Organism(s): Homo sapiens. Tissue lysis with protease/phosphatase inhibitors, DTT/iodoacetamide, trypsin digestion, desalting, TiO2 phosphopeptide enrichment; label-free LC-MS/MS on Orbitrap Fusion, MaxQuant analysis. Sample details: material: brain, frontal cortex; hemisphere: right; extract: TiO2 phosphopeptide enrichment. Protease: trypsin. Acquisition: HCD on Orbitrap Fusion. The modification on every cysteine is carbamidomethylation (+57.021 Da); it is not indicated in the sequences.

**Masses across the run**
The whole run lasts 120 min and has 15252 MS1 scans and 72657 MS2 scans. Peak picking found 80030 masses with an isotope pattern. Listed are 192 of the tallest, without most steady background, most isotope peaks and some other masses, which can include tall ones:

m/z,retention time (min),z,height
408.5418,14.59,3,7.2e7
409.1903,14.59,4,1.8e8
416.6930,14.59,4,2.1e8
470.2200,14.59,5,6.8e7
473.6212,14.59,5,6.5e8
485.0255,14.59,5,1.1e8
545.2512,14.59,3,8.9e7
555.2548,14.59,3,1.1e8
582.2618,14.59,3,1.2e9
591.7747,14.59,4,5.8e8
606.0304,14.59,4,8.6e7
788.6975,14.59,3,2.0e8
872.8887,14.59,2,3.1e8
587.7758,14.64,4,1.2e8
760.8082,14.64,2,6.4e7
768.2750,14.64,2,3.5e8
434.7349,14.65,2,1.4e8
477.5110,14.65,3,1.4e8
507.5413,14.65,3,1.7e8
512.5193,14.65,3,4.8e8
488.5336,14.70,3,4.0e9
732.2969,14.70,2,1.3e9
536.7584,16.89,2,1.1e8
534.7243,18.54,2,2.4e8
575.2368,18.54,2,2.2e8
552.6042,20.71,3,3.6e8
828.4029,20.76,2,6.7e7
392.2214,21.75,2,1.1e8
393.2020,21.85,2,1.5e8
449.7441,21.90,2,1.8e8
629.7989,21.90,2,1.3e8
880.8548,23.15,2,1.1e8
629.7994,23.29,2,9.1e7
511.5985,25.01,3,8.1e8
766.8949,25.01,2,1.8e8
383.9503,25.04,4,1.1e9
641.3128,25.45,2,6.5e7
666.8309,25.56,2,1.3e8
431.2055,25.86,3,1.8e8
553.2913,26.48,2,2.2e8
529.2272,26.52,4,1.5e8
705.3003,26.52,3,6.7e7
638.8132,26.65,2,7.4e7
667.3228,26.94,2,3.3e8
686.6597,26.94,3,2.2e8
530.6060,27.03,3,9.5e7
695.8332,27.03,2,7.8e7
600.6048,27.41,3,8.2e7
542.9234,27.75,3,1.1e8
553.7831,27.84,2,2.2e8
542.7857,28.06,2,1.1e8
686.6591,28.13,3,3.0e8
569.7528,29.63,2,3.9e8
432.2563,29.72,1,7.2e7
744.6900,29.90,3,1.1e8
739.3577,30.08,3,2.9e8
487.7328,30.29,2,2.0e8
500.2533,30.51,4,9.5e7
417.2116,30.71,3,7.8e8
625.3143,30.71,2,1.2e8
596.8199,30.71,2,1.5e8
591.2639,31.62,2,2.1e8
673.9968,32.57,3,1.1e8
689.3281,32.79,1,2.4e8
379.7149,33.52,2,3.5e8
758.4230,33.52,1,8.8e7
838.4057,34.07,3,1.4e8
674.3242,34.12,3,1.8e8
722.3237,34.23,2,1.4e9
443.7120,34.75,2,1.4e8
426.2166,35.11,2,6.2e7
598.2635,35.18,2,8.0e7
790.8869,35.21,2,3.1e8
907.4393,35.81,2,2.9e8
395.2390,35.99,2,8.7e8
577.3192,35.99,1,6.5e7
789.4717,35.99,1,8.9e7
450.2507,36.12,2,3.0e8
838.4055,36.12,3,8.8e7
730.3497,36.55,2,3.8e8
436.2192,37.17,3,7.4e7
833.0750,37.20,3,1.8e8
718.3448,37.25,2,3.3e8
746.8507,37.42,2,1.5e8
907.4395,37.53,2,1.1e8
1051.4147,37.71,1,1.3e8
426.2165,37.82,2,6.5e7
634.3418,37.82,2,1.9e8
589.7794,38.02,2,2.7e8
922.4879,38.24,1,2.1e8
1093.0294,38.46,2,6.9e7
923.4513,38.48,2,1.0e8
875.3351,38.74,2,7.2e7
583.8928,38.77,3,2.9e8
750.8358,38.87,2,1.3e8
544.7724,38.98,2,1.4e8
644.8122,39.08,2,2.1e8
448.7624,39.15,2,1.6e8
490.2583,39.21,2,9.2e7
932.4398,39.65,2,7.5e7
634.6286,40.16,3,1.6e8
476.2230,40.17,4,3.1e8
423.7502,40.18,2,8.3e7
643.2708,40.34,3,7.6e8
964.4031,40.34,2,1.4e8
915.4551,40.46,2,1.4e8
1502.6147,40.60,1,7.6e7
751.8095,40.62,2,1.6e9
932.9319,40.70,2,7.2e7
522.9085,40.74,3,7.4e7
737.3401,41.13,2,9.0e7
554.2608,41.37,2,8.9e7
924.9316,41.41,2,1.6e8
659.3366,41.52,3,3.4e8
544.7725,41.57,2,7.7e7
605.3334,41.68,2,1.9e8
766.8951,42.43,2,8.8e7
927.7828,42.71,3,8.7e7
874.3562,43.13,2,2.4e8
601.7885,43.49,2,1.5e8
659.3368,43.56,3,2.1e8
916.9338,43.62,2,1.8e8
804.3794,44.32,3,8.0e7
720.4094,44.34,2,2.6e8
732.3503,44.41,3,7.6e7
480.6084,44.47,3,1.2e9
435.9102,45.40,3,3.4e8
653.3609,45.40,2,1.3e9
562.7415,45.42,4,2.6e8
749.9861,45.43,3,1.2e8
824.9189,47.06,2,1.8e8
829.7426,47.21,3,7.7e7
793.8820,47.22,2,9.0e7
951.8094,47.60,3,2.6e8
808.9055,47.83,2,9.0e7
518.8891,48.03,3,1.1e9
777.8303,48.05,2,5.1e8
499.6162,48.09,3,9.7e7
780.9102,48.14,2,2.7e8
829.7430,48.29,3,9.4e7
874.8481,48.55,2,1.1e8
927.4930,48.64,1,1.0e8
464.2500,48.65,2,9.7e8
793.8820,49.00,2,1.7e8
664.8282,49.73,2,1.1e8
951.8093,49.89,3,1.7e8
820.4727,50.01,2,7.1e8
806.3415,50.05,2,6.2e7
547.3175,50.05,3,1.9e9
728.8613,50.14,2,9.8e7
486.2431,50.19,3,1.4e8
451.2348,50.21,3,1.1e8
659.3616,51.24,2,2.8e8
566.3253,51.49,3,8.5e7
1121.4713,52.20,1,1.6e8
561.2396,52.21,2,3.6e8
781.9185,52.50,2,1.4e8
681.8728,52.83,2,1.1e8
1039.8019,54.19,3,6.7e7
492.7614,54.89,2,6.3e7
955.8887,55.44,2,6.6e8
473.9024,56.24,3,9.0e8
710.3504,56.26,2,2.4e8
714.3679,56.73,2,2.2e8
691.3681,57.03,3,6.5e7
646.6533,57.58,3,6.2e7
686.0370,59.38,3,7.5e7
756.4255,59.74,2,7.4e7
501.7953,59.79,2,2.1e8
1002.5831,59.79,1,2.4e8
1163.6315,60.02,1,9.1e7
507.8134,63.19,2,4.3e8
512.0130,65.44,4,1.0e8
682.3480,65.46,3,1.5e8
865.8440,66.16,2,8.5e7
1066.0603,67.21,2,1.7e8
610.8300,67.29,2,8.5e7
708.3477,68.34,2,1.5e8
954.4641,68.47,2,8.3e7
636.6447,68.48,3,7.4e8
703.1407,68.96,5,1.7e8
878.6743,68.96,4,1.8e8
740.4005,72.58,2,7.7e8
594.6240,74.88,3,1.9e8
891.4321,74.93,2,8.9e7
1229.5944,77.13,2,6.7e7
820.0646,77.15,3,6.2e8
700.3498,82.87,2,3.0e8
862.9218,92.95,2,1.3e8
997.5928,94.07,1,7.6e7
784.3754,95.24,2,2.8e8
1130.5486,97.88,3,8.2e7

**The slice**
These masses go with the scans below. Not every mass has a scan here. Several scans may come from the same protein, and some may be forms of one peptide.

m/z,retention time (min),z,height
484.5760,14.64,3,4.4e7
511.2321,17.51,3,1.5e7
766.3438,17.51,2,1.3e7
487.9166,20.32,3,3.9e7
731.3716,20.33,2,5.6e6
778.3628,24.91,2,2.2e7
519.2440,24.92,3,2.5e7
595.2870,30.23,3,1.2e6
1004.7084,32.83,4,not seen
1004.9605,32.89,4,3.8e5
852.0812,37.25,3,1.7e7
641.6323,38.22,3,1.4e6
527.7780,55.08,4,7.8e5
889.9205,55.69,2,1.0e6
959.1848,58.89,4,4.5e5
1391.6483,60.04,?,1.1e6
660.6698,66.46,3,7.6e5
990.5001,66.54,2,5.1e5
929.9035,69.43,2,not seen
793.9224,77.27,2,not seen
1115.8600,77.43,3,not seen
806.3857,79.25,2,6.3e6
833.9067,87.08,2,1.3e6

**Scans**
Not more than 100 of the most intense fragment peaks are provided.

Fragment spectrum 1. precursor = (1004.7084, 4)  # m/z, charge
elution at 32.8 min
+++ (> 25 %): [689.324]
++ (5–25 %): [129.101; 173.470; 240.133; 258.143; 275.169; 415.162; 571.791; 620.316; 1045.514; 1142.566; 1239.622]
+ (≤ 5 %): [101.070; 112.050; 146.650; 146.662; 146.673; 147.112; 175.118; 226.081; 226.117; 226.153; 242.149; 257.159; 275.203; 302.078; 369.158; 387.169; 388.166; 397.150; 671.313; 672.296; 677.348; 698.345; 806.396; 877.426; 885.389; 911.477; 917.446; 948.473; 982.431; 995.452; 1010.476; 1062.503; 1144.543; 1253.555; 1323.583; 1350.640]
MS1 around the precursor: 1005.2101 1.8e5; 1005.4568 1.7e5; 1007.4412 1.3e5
Candidates, best first:
1) EKPKEVAENQQNQSS(ph)DPEEEKGSQPPPAAESQSSLR 45%
2) EKPKEVAENQQNQS(ph)SDPEEEKGSQPPPAAESQSSLR 40%
3) EKPKEVAENQQNQSSDPEEEKGS(ph)QPPPAAESQSSLR 5%
From: Band 4.1-like protein 2 (EPB41L2, O43491)
Interpreted peaks, taking the likeliest candidate: y12++ at 620.32 | y12 at 1239.62 | b2-H2O at 240.13 | b2 at 258.14 | y11 at 1142.57 | y10 at 1045.51 | y11++ at 571.79 | y20++ at 1062.50 | y6 at 677.35 | y8 at 877.43 | immonium Q at 101.07 | y7 at 806.40 | y34+++ at 1253.56 | y1 at 175.12 | y13-NH3 at 1350.64 | b12++ at 698.35 | b8 at 911.48 | b4++ at 242.15 | y9 at 948.47

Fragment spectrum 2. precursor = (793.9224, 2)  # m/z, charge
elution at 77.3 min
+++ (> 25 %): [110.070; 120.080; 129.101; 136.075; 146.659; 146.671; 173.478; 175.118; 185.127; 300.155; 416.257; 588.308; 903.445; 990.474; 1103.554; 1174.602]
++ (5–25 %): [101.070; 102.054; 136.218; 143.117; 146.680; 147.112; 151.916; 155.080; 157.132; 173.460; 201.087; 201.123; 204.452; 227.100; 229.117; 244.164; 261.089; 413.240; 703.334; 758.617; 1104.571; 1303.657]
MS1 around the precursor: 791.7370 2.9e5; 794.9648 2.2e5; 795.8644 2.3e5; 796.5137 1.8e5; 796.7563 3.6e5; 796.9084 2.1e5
Candidates, best first:
1) LAVEALSSLDGDLAGR 99%
From: Creatine kinase B-type (CKB, P12277)
Interpreted peaks: y10 at 990.47 | b2 at 185.13 | y6 at 588.31 | y11 at 1103.55 | y12 at 1174.60 | y4 at 416.26 | y9 at 903.45 | int(AVE) at 300.16 | y1 at 175.12 | y13 at 1303.66 | b4 at 413.24 | y7 at 703.33 | a2 at 157.13 | immonium E at 102.05

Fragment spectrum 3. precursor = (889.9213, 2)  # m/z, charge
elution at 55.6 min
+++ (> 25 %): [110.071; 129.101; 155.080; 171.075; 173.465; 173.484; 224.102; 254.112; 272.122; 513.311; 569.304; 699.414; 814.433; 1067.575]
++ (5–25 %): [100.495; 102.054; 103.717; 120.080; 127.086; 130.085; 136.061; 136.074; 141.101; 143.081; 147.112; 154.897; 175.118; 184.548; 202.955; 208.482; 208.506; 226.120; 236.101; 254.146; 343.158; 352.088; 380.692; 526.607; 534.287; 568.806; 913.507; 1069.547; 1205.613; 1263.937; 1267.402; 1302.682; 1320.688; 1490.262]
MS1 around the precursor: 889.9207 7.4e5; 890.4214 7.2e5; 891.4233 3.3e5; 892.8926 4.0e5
Candidates, best first:
1) TSTAPSS(ph)PGVDSVPLQR 55%
2) TS(ph)TAPSSPGVDSVPLQR 20%
3) T(ph)STAPSSPGVDSVPLQR 10%
4) TST(ph)APSSPGVDSVPLQR 10%
From: Catenin delta-2 (CTNND2, Q9UQB3)
Interpreted peaks, taking the likeliest candidate: y4 at 513.31 | y7 at 814.43 | y10 at 1067.58 | y6 at 699.41 | b3-H2O at 272.12 | b2-H2O at 171.08 | y8 at 913.51 | b4-H2O at 343.16 | y11-H3PO4++ at 568.81 | int(PSS(ph)) at 352.09 | y13-H3PO4 at 1320.69 | y1 at 175.12 | y10++ at 534.29 | int(PGV) at 254.15

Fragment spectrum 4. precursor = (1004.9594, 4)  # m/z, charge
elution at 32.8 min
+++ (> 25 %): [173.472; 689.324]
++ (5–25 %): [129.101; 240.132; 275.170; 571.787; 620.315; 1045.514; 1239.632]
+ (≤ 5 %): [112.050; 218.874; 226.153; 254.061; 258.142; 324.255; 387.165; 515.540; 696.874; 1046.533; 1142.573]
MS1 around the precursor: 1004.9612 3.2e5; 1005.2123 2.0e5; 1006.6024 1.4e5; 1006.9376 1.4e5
Candidates, best first:
1) EKPKEVAENQQNQSS(ph)DPEEEKGSQPPPAAESQSSLR selected as M+1 20%
2) EKPKEVAENQQNQSSDPEEEKGS(ph)QPPPAAESQSSLR selected as M+1 20%
3) EKPKEVAENQQNQS(ph)SDPEEEKGSQPPPAAESQSSLR selected as M+1 15%
From: Band 4.1-like protein 2 (EPB41L2, O43491), if the peptide is right
Interpreted peaks, taking the likeliest candidate: b12-H2O++ at 689.32 | y12++ at 620.32 | y11++ at 571.79 | y12 at 1239.63 | y10 at 1045.51 | b2-H2O at 240.13 | y11 at 1142.57 | b2 at 258.14

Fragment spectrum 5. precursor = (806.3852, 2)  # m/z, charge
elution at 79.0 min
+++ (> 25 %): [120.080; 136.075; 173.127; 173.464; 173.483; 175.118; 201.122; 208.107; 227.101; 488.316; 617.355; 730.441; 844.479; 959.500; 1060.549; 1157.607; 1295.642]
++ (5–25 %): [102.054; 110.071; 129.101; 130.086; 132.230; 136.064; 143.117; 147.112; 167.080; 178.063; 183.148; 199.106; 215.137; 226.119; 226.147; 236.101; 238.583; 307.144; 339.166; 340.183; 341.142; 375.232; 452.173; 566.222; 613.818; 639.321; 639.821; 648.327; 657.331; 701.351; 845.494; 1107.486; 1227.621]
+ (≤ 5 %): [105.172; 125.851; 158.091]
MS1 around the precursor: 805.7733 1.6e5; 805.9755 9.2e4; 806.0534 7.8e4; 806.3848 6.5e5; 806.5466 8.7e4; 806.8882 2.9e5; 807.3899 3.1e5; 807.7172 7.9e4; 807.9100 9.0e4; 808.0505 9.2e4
Candidates, best first:
1) SLSS(ph)PTDNLELSLR 98%
From: ARF GTPase-activating protein GIT1 (GIT1, Q9Y2X7)
Interpreted peaks: a2 at 173.13 | b2 at 201.12 | y10 at 1157.61 | y7 at 844.48 | y5 at 617.36 | y4 at 488.32 | y8 at 959.50 | y6 at 730.44 | y9 at 1060.55 | y1 at 175.12 | y3 at 375.23 | y11-H3PO4++ at 613.82 | int(PT) at 199.11 | y12-H3PO4++ at 657.33 | immonium E at 102.05 | y1-NH3 at 158.09

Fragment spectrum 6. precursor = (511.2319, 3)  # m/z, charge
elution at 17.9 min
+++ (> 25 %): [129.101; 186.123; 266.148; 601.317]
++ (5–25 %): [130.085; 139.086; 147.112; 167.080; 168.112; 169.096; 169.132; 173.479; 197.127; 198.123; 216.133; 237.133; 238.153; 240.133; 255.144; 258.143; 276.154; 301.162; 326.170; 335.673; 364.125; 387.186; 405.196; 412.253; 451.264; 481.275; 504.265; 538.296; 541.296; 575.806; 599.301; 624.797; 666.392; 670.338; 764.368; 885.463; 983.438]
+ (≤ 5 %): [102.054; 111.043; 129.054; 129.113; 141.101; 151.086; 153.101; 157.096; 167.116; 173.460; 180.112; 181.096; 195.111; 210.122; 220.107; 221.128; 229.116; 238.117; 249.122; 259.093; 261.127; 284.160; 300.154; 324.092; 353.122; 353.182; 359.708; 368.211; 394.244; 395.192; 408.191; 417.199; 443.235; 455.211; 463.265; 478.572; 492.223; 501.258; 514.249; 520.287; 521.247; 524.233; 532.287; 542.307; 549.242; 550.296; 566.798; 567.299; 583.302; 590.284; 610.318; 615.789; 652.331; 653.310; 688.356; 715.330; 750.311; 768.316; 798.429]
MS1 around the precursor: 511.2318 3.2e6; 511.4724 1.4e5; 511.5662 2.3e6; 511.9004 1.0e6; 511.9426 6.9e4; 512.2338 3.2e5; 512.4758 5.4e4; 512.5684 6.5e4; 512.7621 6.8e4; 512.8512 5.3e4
Candidates, best first:
1) GKS(ph)PVSKS(ph)PVEEK 99%
From: Neurofilament medium polypeptide (NEFM, P07197)
Interpreted peaks: y1-H2O at 129.10 | b2 at 186.12 | y5 at 601.32 | int(PVS-H2O) at 266.15 | y6-H3PO4 at 670.34 | y2-H2O at 258.14 | y2 at 276.15 | y1 at 147.11 | y3-H2O at 387.19 | int(SK) at 216.13 | y5++ at 301.16 | int(PV-CO) at 169.13 | b3-H3PO4 at 255.14 | y3 at 405.20 | y1-NH3 at 130.09 | y6-H3PO4++ at 335.67 | int(PV) at 197.13 | y4 at 504.27 | b5-H3PO4 at 451.26 | b6-H3PO4 at 538.30 | y11-H3PO4++ at 624.80 | int(S(ph)PV) at 364.13 | y10-H3PO4++ at 541.30 | b7 at 764.37 | b2-NH3 at 169.10 | int(PVSK) at 412.25 | y8-H3PO4 at 885.46 | y8 at 983.44 | b7-H3PO4 at 666.39 | int(PVE) at 326.17 | b2-H2O at 168.11 | int(SK-H2O) at 198.12 | parent-H3PO4+++ at 478.57 | int(PVS) at 284.16 | b3 at 353.12 | b8-H3PO4++ at 417.20 | int(PVEE) at 455.21 | y10++ at 590.28 | y6 at 768.32 | y8++ at 492.22 | immonium E at 102.05 | b5 at 549.24 | int(EE) at 259.09 | y5-H2O at 583.30 | y6-H2O at 750.31 | a5 at 521.25 | y8-H3PO4++ at 443.24 | y7-H3PO4 at 798.43 | int(VE) at 229.12

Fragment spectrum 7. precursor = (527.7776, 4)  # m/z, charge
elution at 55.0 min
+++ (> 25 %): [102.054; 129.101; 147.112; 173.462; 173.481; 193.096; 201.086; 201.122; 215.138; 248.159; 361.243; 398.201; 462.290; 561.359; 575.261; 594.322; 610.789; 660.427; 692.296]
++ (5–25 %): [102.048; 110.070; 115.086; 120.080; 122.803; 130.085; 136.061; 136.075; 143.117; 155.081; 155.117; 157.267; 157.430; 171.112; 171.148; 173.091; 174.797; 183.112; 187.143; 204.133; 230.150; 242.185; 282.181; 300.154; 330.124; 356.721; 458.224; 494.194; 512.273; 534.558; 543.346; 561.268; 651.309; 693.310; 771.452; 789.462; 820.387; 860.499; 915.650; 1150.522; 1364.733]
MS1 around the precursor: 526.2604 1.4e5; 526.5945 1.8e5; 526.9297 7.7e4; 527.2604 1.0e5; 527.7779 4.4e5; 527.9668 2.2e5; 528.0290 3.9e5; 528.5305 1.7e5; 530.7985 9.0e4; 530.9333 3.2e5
Candidates, best first:
1) KAES(ph)PVKEEAVAEVVTITK 99%
From: Neurofilament medium polypeptide (NEFM, P07197)
Interpreted peaks: y1-H2O at 129.10 | y2 at 248.16 | y4 at 462.29 | y5 at 561.36 | immonium E at 102.05 | y1 at 147.11 | b4-H3PO4 at 398.20 | b6 at 692.30 | b10++ at 575.26 | int(AE) at 201.09 | b6-H3PO4 at 594.32 | y6 at 660.43 | y3 at 361.24 | int(TI) at 215.14 | int(VT) at 201.12 | int(TI-CO) at 187.14 | y2-H2O at 230.15 | y7 at 789.46 | y1-NH3 at 130.09 | y7-H2O at 771.45 | int(AE-CO) at 173.09 | int(KEEA) at 458.22 | y8 at 860.50 | b7 at 820.39 | int(AV-CO) at 143.12 | b12-H2O++ at 651.31 | int(EAV) at 300.15 | y5-H2O at 543.35 | b2-NH3 at 183.11 | int(AV) at 171.11

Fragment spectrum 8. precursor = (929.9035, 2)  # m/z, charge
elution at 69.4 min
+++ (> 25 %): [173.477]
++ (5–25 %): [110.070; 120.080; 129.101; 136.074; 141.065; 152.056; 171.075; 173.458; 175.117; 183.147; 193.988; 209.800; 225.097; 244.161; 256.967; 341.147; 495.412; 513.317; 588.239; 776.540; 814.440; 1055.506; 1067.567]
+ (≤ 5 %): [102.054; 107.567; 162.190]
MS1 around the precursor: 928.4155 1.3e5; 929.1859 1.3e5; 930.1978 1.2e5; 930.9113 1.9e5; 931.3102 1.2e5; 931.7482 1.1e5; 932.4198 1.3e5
Candidates, best first:
1) TS(ph)TAPSS(ph)PGVDSVPLQR 40%
2) T(ph)STAPSS(ph)PGVDSVPLQR 15%
3) TST(ph)APSS(ph)PGVDSVPLQR 10%
4) TSTAPS(ph)S(ph)PGVDSVPLQR 5%
From: Catenin delta-2 (CTNND2, Q9UQB3), if the peptide is right
Interpreted peaks, taking the likeliest candidate: y10 at 1067.57 | y4 at 513.32 | y7 at 814.44 | b2-H3PO4 at 171.08 | y1 at 175.12

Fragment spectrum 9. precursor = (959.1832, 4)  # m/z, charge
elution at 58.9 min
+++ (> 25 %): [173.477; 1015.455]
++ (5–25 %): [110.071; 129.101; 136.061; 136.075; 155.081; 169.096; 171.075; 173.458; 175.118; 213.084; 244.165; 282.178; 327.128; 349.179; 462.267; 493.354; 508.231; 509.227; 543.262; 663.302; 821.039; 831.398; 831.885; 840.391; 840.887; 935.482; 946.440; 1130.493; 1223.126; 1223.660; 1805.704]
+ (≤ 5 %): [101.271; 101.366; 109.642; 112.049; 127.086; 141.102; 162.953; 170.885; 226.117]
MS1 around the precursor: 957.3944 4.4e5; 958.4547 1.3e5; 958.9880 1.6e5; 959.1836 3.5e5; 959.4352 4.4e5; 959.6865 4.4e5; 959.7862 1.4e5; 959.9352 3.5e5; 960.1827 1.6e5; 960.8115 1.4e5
Candidates, best first:
1) HGGYKPSDEHKTDLNPDNLQGGDDLDPNY(ph)VLSSR 60%
From: Creatine kinase B-type (CKB, P12277), if the peptide is right
Interpreted peaks: y8 at 1015.46 | y8++ at 508.23 | y4 at 462.27 | immonium H at 110.07 | b15++ 13C at 840.89 | b15++ at 840.39 | y9 at 1130.49 | b5 at 543.26 | b15-NH3++ at 831.89 | int(NPD) at 327.13 | immonium Y at 136.08 | y3 at 349.18 | b17++ at 946.44 | b15-H2O++ at 831.40 | y1 at 175.12

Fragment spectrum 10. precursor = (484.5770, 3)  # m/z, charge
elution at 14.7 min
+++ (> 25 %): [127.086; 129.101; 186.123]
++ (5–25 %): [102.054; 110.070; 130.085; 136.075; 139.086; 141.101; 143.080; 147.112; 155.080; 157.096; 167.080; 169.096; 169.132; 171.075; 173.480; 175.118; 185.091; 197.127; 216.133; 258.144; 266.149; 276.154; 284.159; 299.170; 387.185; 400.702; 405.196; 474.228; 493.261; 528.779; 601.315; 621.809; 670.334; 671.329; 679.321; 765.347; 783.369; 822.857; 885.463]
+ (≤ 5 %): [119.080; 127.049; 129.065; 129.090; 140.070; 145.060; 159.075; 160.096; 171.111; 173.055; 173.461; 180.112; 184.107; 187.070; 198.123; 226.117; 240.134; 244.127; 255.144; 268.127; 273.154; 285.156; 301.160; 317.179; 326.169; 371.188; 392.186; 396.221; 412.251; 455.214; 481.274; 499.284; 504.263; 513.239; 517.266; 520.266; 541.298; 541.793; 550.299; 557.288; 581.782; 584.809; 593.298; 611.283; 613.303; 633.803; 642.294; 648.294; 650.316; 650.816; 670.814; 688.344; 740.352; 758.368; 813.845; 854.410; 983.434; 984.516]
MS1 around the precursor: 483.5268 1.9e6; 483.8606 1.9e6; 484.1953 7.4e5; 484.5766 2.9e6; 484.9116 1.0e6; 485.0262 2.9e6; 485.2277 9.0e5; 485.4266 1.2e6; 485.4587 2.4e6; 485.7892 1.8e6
Relative to scan 6, this peptide measures about 79.96 Da lighter. Shared peaks include that scan's b2, y1, y2, y3, y4, y5, y5++ and y8. Moved by the same mass: scan 6's b3 to 273.15.
Candidates, best first:
1) GKSPVSKS(ph)PVEEK 60%
2) GKSPVS(ph)KSPVEEK 40%
From: Neurofilament medium polypeptide (NEFM, P07197)
Interpreted peaks, taking the likeliest candidate: y1-H2O at 129.10 | b2 at 186.12 | y5 at 601.32 | y1 at 147.11 | y2-H2O at 258.14 | y6-H3PO4 at 670.33 | immonium E at 102.05 | int(SPV-H2O) at 266.15 | y2 at 276.15 | y8-H3PO4 at 885.46 | y3-H2O at 387.19 | y1-NH3 at 130.09 | b2-NH3 at 169.10 | int(SPV) at 284.16 | y3 at 405.20 | b3-H2O at 255.14 | b3 at 273.15 | y4 at 504.26 | y5++ at 301.16 | int(SPVS) at 371.19 | int(PVE) at 326.17 | int(KSPV) at 412.25 | y11++ at 633.80 | y11-H3PO4++ at 584.81 | y10-H3PO4++ at 541.30 | int(PVEE) at 455.21 | y8 at 983.43

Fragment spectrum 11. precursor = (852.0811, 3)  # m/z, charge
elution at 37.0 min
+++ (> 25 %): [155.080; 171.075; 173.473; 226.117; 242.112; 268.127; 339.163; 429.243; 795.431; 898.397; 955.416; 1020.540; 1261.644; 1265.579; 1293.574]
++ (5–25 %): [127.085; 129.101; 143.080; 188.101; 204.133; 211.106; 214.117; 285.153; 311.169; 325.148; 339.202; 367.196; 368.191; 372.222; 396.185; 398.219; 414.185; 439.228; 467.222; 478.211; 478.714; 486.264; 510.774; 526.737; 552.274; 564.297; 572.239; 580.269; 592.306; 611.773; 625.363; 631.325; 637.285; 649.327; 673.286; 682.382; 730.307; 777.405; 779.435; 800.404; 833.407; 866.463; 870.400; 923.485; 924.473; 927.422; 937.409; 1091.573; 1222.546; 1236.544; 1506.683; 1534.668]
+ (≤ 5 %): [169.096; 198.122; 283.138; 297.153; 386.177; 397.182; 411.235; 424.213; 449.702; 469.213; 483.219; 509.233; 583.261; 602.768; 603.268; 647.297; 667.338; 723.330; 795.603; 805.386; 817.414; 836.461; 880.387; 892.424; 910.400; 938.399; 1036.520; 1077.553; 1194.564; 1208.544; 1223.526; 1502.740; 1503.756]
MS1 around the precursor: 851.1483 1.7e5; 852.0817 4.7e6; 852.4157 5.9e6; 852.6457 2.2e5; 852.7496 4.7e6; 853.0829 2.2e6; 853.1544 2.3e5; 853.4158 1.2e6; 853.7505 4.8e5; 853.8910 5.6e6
Candidates, best first: no reliable match

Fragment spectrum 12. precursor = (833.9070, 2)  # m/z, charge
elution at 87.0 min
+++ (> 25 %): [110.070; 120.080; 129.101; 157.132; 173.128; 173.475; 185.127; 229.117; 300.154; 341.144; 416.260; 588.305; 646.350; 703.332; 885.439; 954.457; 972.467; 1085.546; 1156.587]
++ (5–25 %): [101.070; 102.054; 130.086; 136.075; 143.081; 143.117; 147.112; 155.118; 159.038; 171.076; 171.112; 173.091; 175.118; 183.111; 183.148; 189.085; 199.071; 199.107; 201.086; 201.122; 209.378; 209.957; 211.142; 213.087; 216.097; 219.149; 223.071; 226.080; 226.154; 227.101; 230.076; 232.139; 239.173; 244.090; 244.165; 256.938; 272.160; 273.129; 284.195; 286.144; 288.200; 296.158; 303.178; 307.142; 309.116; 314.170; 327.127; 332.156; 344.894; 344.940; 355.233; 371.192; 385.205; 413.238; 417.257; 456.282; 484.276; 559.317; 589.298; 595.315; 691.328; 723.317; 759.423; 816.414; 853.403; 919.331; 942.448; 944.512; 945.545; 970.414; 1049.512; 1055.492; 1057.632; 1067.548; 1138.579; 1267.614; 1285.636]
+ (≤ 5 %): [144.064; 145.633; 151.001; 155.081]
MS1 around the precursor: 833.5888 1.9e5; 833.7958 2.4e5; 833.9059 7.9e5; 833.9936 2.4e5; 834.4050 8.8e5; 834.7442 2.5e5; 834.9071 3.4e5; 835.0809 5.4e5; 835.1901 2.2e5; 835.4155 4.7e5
Relative to scan 2, this peptide measures about 79.97 Da heavier. Shared peaks include that scan's b2, b4, y1, y4, y6 and y7.
Candidates, best first:
1) LAVEALSS(ph)LDGDLAGR 95%
2) LAVEALS(ph)SLDGDLAGR 5%
From: Creatine kinase B-type (CKB, P12277)
Interpreted peaks, taking the likeliest candidate: y10-H3PO4 at 972.47 | b2 at 185.13 | y4 at 416.26 | y6 at 588.31 | int(AVE) at 300.15 | y12-H3PO4 at 1156.59 | y7 at 703.33 | a2 at 157.13 | y9-H3PO4 at 885.44 | y11-H3PO4 at 1085.55 | y1 at 175.12 | b3 at 284.20 | b5 at 484.28 | y2 at 232.14 | int(EAL) at 314.17 | y8 at 816.41 | int(AVEA) at 371.19 | b4 at 413.24 | immonium E at 102.05 | y13-H3PO4 at 1285.64 | int(EAL-H2O) at 296.16 | y3 at 303.18 | int(ALS) at 272.16 | a5 at 456.28

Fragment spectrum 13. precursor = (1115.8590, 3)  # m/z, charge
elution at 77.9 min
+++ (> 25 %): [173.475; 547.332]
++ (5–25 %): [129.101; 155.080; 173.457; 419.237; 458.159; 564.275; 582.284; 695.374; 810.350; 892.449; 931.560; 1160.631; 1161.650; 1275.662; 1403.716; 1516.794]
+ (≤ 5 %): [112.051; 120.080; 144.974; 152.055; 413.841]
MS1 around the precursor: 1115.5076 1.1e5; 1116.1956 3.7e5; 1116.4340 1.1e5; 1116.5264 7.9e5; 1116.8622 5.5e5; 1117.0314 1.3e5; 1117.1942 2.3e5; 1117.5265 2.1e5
Candidates, best first:
1) PGPTQTLS(ph)PNGENNNDIIQDNN(deam)GTIIPFRK 85%
From: Microtubule-associated protein RP/EB family member 2 (MAPRE2, Q15555)
Interpreted peaks: y4 at 547.33 | y8 at 931.56 | y11 at 1275.66 | y12 at 1403.72 | y13 at 1516.79 | b6 at 582.28 | y10 at 1160.63 | b7 at 695.37 | b2 at 155.08 | y1-H2O at 129.10 | b6-H2O at 564.28 | int(NNND) at 458.16 | immonium F at 120.08

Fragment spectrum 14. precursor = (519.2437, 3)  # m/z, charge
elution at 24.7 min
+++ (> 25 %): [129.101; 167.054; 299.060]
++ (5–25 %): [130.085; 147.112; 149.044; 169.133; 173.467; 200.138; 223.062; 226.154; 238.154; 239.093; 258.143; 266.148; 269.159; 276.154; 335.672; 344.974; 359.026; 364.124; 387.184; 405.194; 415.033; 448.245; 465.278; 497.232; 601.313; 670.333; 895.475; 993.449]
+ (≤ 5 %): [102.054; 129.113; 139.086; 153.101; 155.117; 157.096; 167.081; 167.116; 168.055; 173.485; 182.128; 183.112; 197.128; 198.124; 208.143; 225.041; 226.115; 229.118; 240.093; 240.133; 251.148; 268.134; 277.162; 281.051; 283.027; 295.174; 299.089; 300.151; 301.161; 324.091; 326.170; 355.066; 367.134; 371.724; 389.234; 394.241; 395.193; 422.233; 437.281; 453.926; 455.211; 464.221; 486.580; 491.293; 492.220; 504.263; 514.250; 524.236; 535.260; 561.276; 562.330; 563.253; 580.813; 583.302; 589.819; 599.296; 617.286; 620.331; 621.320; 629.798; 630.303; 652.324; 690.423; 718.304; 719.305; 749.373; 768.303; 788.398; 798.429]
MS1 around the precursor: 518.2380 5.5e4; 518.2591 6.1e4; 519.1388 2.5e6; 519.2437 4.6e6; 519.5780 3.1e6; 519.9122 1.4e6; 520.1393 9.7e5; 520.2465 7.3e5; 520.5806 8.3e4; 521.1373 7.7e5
Candidates, best first:
1) AKS(ph)PVPKS(ph)PVEEK 99%
From: Neurofilament medium polypeptide (NEFM, P07197)
Interpreted peaks: y1-H2O at 129.10 | b2 at 200.14 | y5 at 601.31 | y6-H3PO4 at 670.33 | b5-H3PO4 at 465.28 | y8++ at 497.23 | y2 at 276.15 | y2-H2O at 258.14 | y8-H3PO4 at 895.48 | y3-H2O at 387.18 | y1 at 147.11 | y8-H3PO4++ at 448.25 | b3-H3PO4 at 269.16 | int(S(ph)PV) at 364.12 | y3 at 405.19 | y6-H3PO4++ at 335.67 | y8 at 993.45 | y1-NH3 at 130.09 | y5++ at 301.16 | y4 at 504.26 | b5 at 563.25 | b2-H2O at 182.13 | parent-H3PO4+++ at 486.58 | b3 at 367.13 | a5 at 535.26 | int(PVEE) at 455.21 | y11-H3PO4++ 13C at 630.30 | y11-H3PO4++ at 629.80 | int(PVE) at 326.17 | b2-NH3 at 183.11 | b7-H3PO4 at 690.42 | y7-H3PO4 at 798.43 | immonium E at 102.05 | int(KS(ph)PV) at 492.22 | y6 at 768.30 | b7 at 788.40 | b6-H3PO4 at 562.33 | y5-H2O at 583.30

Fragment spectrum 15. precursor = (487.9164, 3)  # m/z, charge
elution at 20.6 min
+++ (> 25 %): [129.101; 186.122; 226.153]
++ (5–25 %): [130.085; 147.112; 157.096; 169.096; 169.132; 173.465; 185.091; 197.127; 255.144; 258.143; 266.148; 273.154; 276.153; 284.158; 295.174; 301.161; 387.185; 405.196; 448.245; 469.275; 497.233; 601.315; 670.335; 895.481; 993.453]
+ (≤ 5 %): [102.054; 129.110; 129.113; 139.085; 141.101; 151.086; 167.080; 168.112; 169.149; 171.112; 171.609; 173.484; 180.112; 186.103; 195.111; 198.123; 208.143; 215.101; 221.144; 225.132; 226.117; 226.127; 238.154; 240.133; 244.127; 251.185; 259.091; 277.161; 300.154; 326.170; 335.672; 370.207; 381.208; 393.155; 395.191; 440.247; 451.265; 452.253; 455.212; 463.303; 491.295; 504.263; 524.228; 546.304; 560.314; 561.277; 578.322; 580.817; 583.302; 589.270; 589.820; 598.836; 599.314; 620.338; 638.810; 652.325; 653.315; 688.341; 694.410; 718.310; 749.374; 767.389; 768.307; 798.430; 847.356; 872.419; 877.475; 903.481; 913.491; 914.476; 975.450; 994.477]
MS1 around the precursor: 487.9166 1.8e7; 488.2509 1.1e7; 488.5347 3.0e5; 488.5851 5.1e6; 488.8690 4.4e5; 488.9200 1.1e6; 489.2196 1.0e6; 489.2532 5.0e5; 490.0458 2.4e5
Candidates, best first:
1) GKSPVPKS(ph)PVEEK 99%
From: Neurofilament medium polypeptide (NEFM, P07197)
Interpreted peaks: y1-H2O at 129.10 | b2 at 186.12 | int(PK) at 226.15 | int(PV-CO) at 169.13 | y5 at 601.32 | y8-H3PO4 at 895.48 | int(SP) at 185.09 | y6-H3PO4 at 670.34 | y8++ at 497.23 | y8 at 993.45 | int(SPV-H2O) at 266.15 | int(SP-CO) at 157.10 | y2-H2O at 258.14 | y1 at 147.11 | y2 at 276.15 | b3 at 273.15 | y3-H2O at 387.19 | int(PV) at 197.13 | int(SPV) at 284.16 | y8-H3PO4++ at 448.25 | b3-H2O at 255.14 | b2-NH3 at 169.10 | y1-NH3 at 130.09 | y3 at 405.20 | b5 at 469.28 | y5++ at 301.16 | b5-H2O at 451.27 | y6-H3PO4++ at 335.67 | y7-H3PO4 at 798.43 | y4 at 504.26 | y11-H3PO4++ at 589.82 | int(PVE) at 326.17 | int(PVEE) at 455.21 | int(PKS(ph)PVE) at 718.31 | b4 at 370.21 | b2-H2O at 168.11 | y6 at 768.31 | int(PVPKS(ph)) at 589.27 | int(SP-H2O) at 167.08 | y5-H2O at 583.30 | y10-H3PO4++ at 546.30 | immonium E at 102.05 | y11++ at 638.81 | y8-H2O at 975.45 | int(EE) at 259.09 | int(SPVP) at 381.21

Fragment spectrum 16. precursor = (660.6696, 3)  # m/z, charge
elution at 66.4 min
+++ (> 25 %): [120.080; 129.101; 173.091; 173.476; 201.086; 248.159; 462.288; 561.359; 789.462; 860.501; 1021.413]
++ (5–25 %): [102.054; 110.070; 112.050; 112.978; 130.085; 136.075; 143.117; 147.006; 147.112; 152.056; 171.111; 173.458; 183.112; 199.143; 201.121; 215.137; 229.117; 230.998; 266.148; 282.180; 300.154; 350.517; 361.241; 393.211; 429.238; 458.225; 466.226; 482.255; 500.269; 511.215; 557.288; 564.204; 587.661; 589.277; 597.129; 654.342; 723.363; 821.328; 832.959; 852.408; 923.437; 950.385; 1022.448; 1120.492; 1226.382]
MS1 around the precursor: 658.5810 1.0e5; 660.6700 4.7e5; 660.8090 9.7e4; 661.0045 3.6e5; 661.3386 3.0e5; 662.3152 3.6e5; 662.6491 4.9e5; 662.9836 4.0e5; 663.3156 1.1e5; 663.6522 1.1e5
Relative to scan 7, the neutral mass is about 128.09 Da lighter. Shared peaks include scan 7's y1, y2, y3, y4, y5, y7 and y8. Shifted by that mass, divided by the ion's charge: that scan's b6 to 564.20 (b5 here), b10++ to 511.22 (b9++ here).
Candidates, best first:
1) AES(ph)PVKEEAVAEVVTITK 99%
From: Neurofilament medium polypeptide (NEFM, P07197)
Interpreted peaks: y8 at 860.50 | b2 at 201.09 | y4 at 462.29 | y5 at 561.36 | a2 at 173.09 | b9 at 1021.41 | y7 at 789.46 | y2 at 248.16 | y1-H2O at 129.10 | b9-H3PO4 at 923.44 | int(EAV) at 300.15 | y1 at 147.11 | immonium E at 102.05 | int(PVKEEA) at 654.34 | y3 at 361.24 | b7-H3PO4 at 723.36 | int(AV-CO) at 143.12 | b8 at 950.39 | b10 at 1120.49 | int(VT) at 201.12 | int(TI) at 215.14 | int(KEEA) at 458.23 | b8-H3PO4 at 852.41 | y1-NH3 at 130.09 | b7 at 821.33 | b9++ at 511.22 | int(AV) at 171.11 | b5-H3PO4 at 466.23 | int(EV) at 229.12 | int(VT-H2O) at 183.11 | b5 at 564.20 | int(VV) at 199.14

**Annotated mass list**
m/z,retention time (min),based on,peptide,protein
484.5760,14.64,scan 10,GKSPVSKS(ph)PVEEK (site uncertain),NEFM
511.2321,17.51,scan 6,GKS(ph)PVSKS(ph)PVEEK,NEFM
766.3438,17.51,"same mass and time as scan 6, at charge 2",GKS(ph)PVSKS(ph)PVEEK,NEFM
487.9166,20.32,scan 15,GKSPVPKS(ph)PVEEK,NEFM
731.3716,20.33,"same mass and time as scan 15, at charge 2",GKSPVPKS(ph)PVEEK,NEFM
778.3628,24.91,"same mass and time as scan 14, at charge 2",AKS(ph)PVPKS(ph)PVEEK,NEFM
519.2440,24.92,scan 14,AKS(ph)PVPKS(ph)PVEEK,NEFM
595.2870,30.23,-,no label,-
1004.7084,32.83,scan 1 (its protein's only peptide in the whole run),EKPKEVAENQQNQSS(ph)DPEEEKGSQPPPAAESQSSLR (site uncertain),EPB41L2 (rests on one peptide)
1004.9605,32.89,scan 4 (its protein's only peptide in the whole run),EKPKEVAENQQNQSS(ph)DPEEEKGSQPPPAAESQSSLR selected as M+1 (only a guess),"EPB41L2, if the peptide is right (rests on one peptide)"
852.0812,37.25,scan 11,no label,-
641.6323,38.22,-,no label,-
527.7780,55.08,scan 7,KAES(ph)PVKEEAVAEVVTITK,NEFM
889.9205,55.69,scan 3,TSTAPSS(ph)PGVDSVPLQR (site uncertain),CTNND2
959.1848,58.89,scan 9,HGGYKPSDEHKTDLNPDNLQGGDDLDPNY(ph)VLSSR (uncertain),"CKB, if the peptide is right"
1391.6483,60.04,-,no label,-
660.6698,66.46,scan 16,AES(ph)PVKEEAVAEVVTITK,NEFM
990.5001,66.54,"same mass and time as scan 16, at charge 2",AES(ph)PVKEEAVAEVVTITK,NEFM
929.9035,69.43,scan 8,TS(ph)TAPSS(ph)PGVDSVPLQR (only a guess),"CTNND2, if the peptide is right"
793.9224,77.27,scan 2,LAVEALSSLDGDLAGR,CKB
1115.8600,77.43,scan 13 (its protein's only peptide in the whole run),PGPTQTLS(ph)PNGENNNDIIQDNN(deam)GTIIPFRK,MAPRE2 (rests on one peptide)
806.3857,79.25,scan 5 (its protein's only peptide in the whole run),SLSS(ph)PTDNLELSLR,GIT1 (rests on one peptide)
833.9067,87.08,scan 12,LAVEALSS(ph)LDGDLAGR (site uncertain),CKB

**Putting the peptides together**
- Scans 6, 7, 10, 14, 15 and 16: 5 peptides of Neurofilament medium polypeptide (NEFM, P07197). These scans cover residues 613-638, 665-677 and 733-751 of its 916 residues.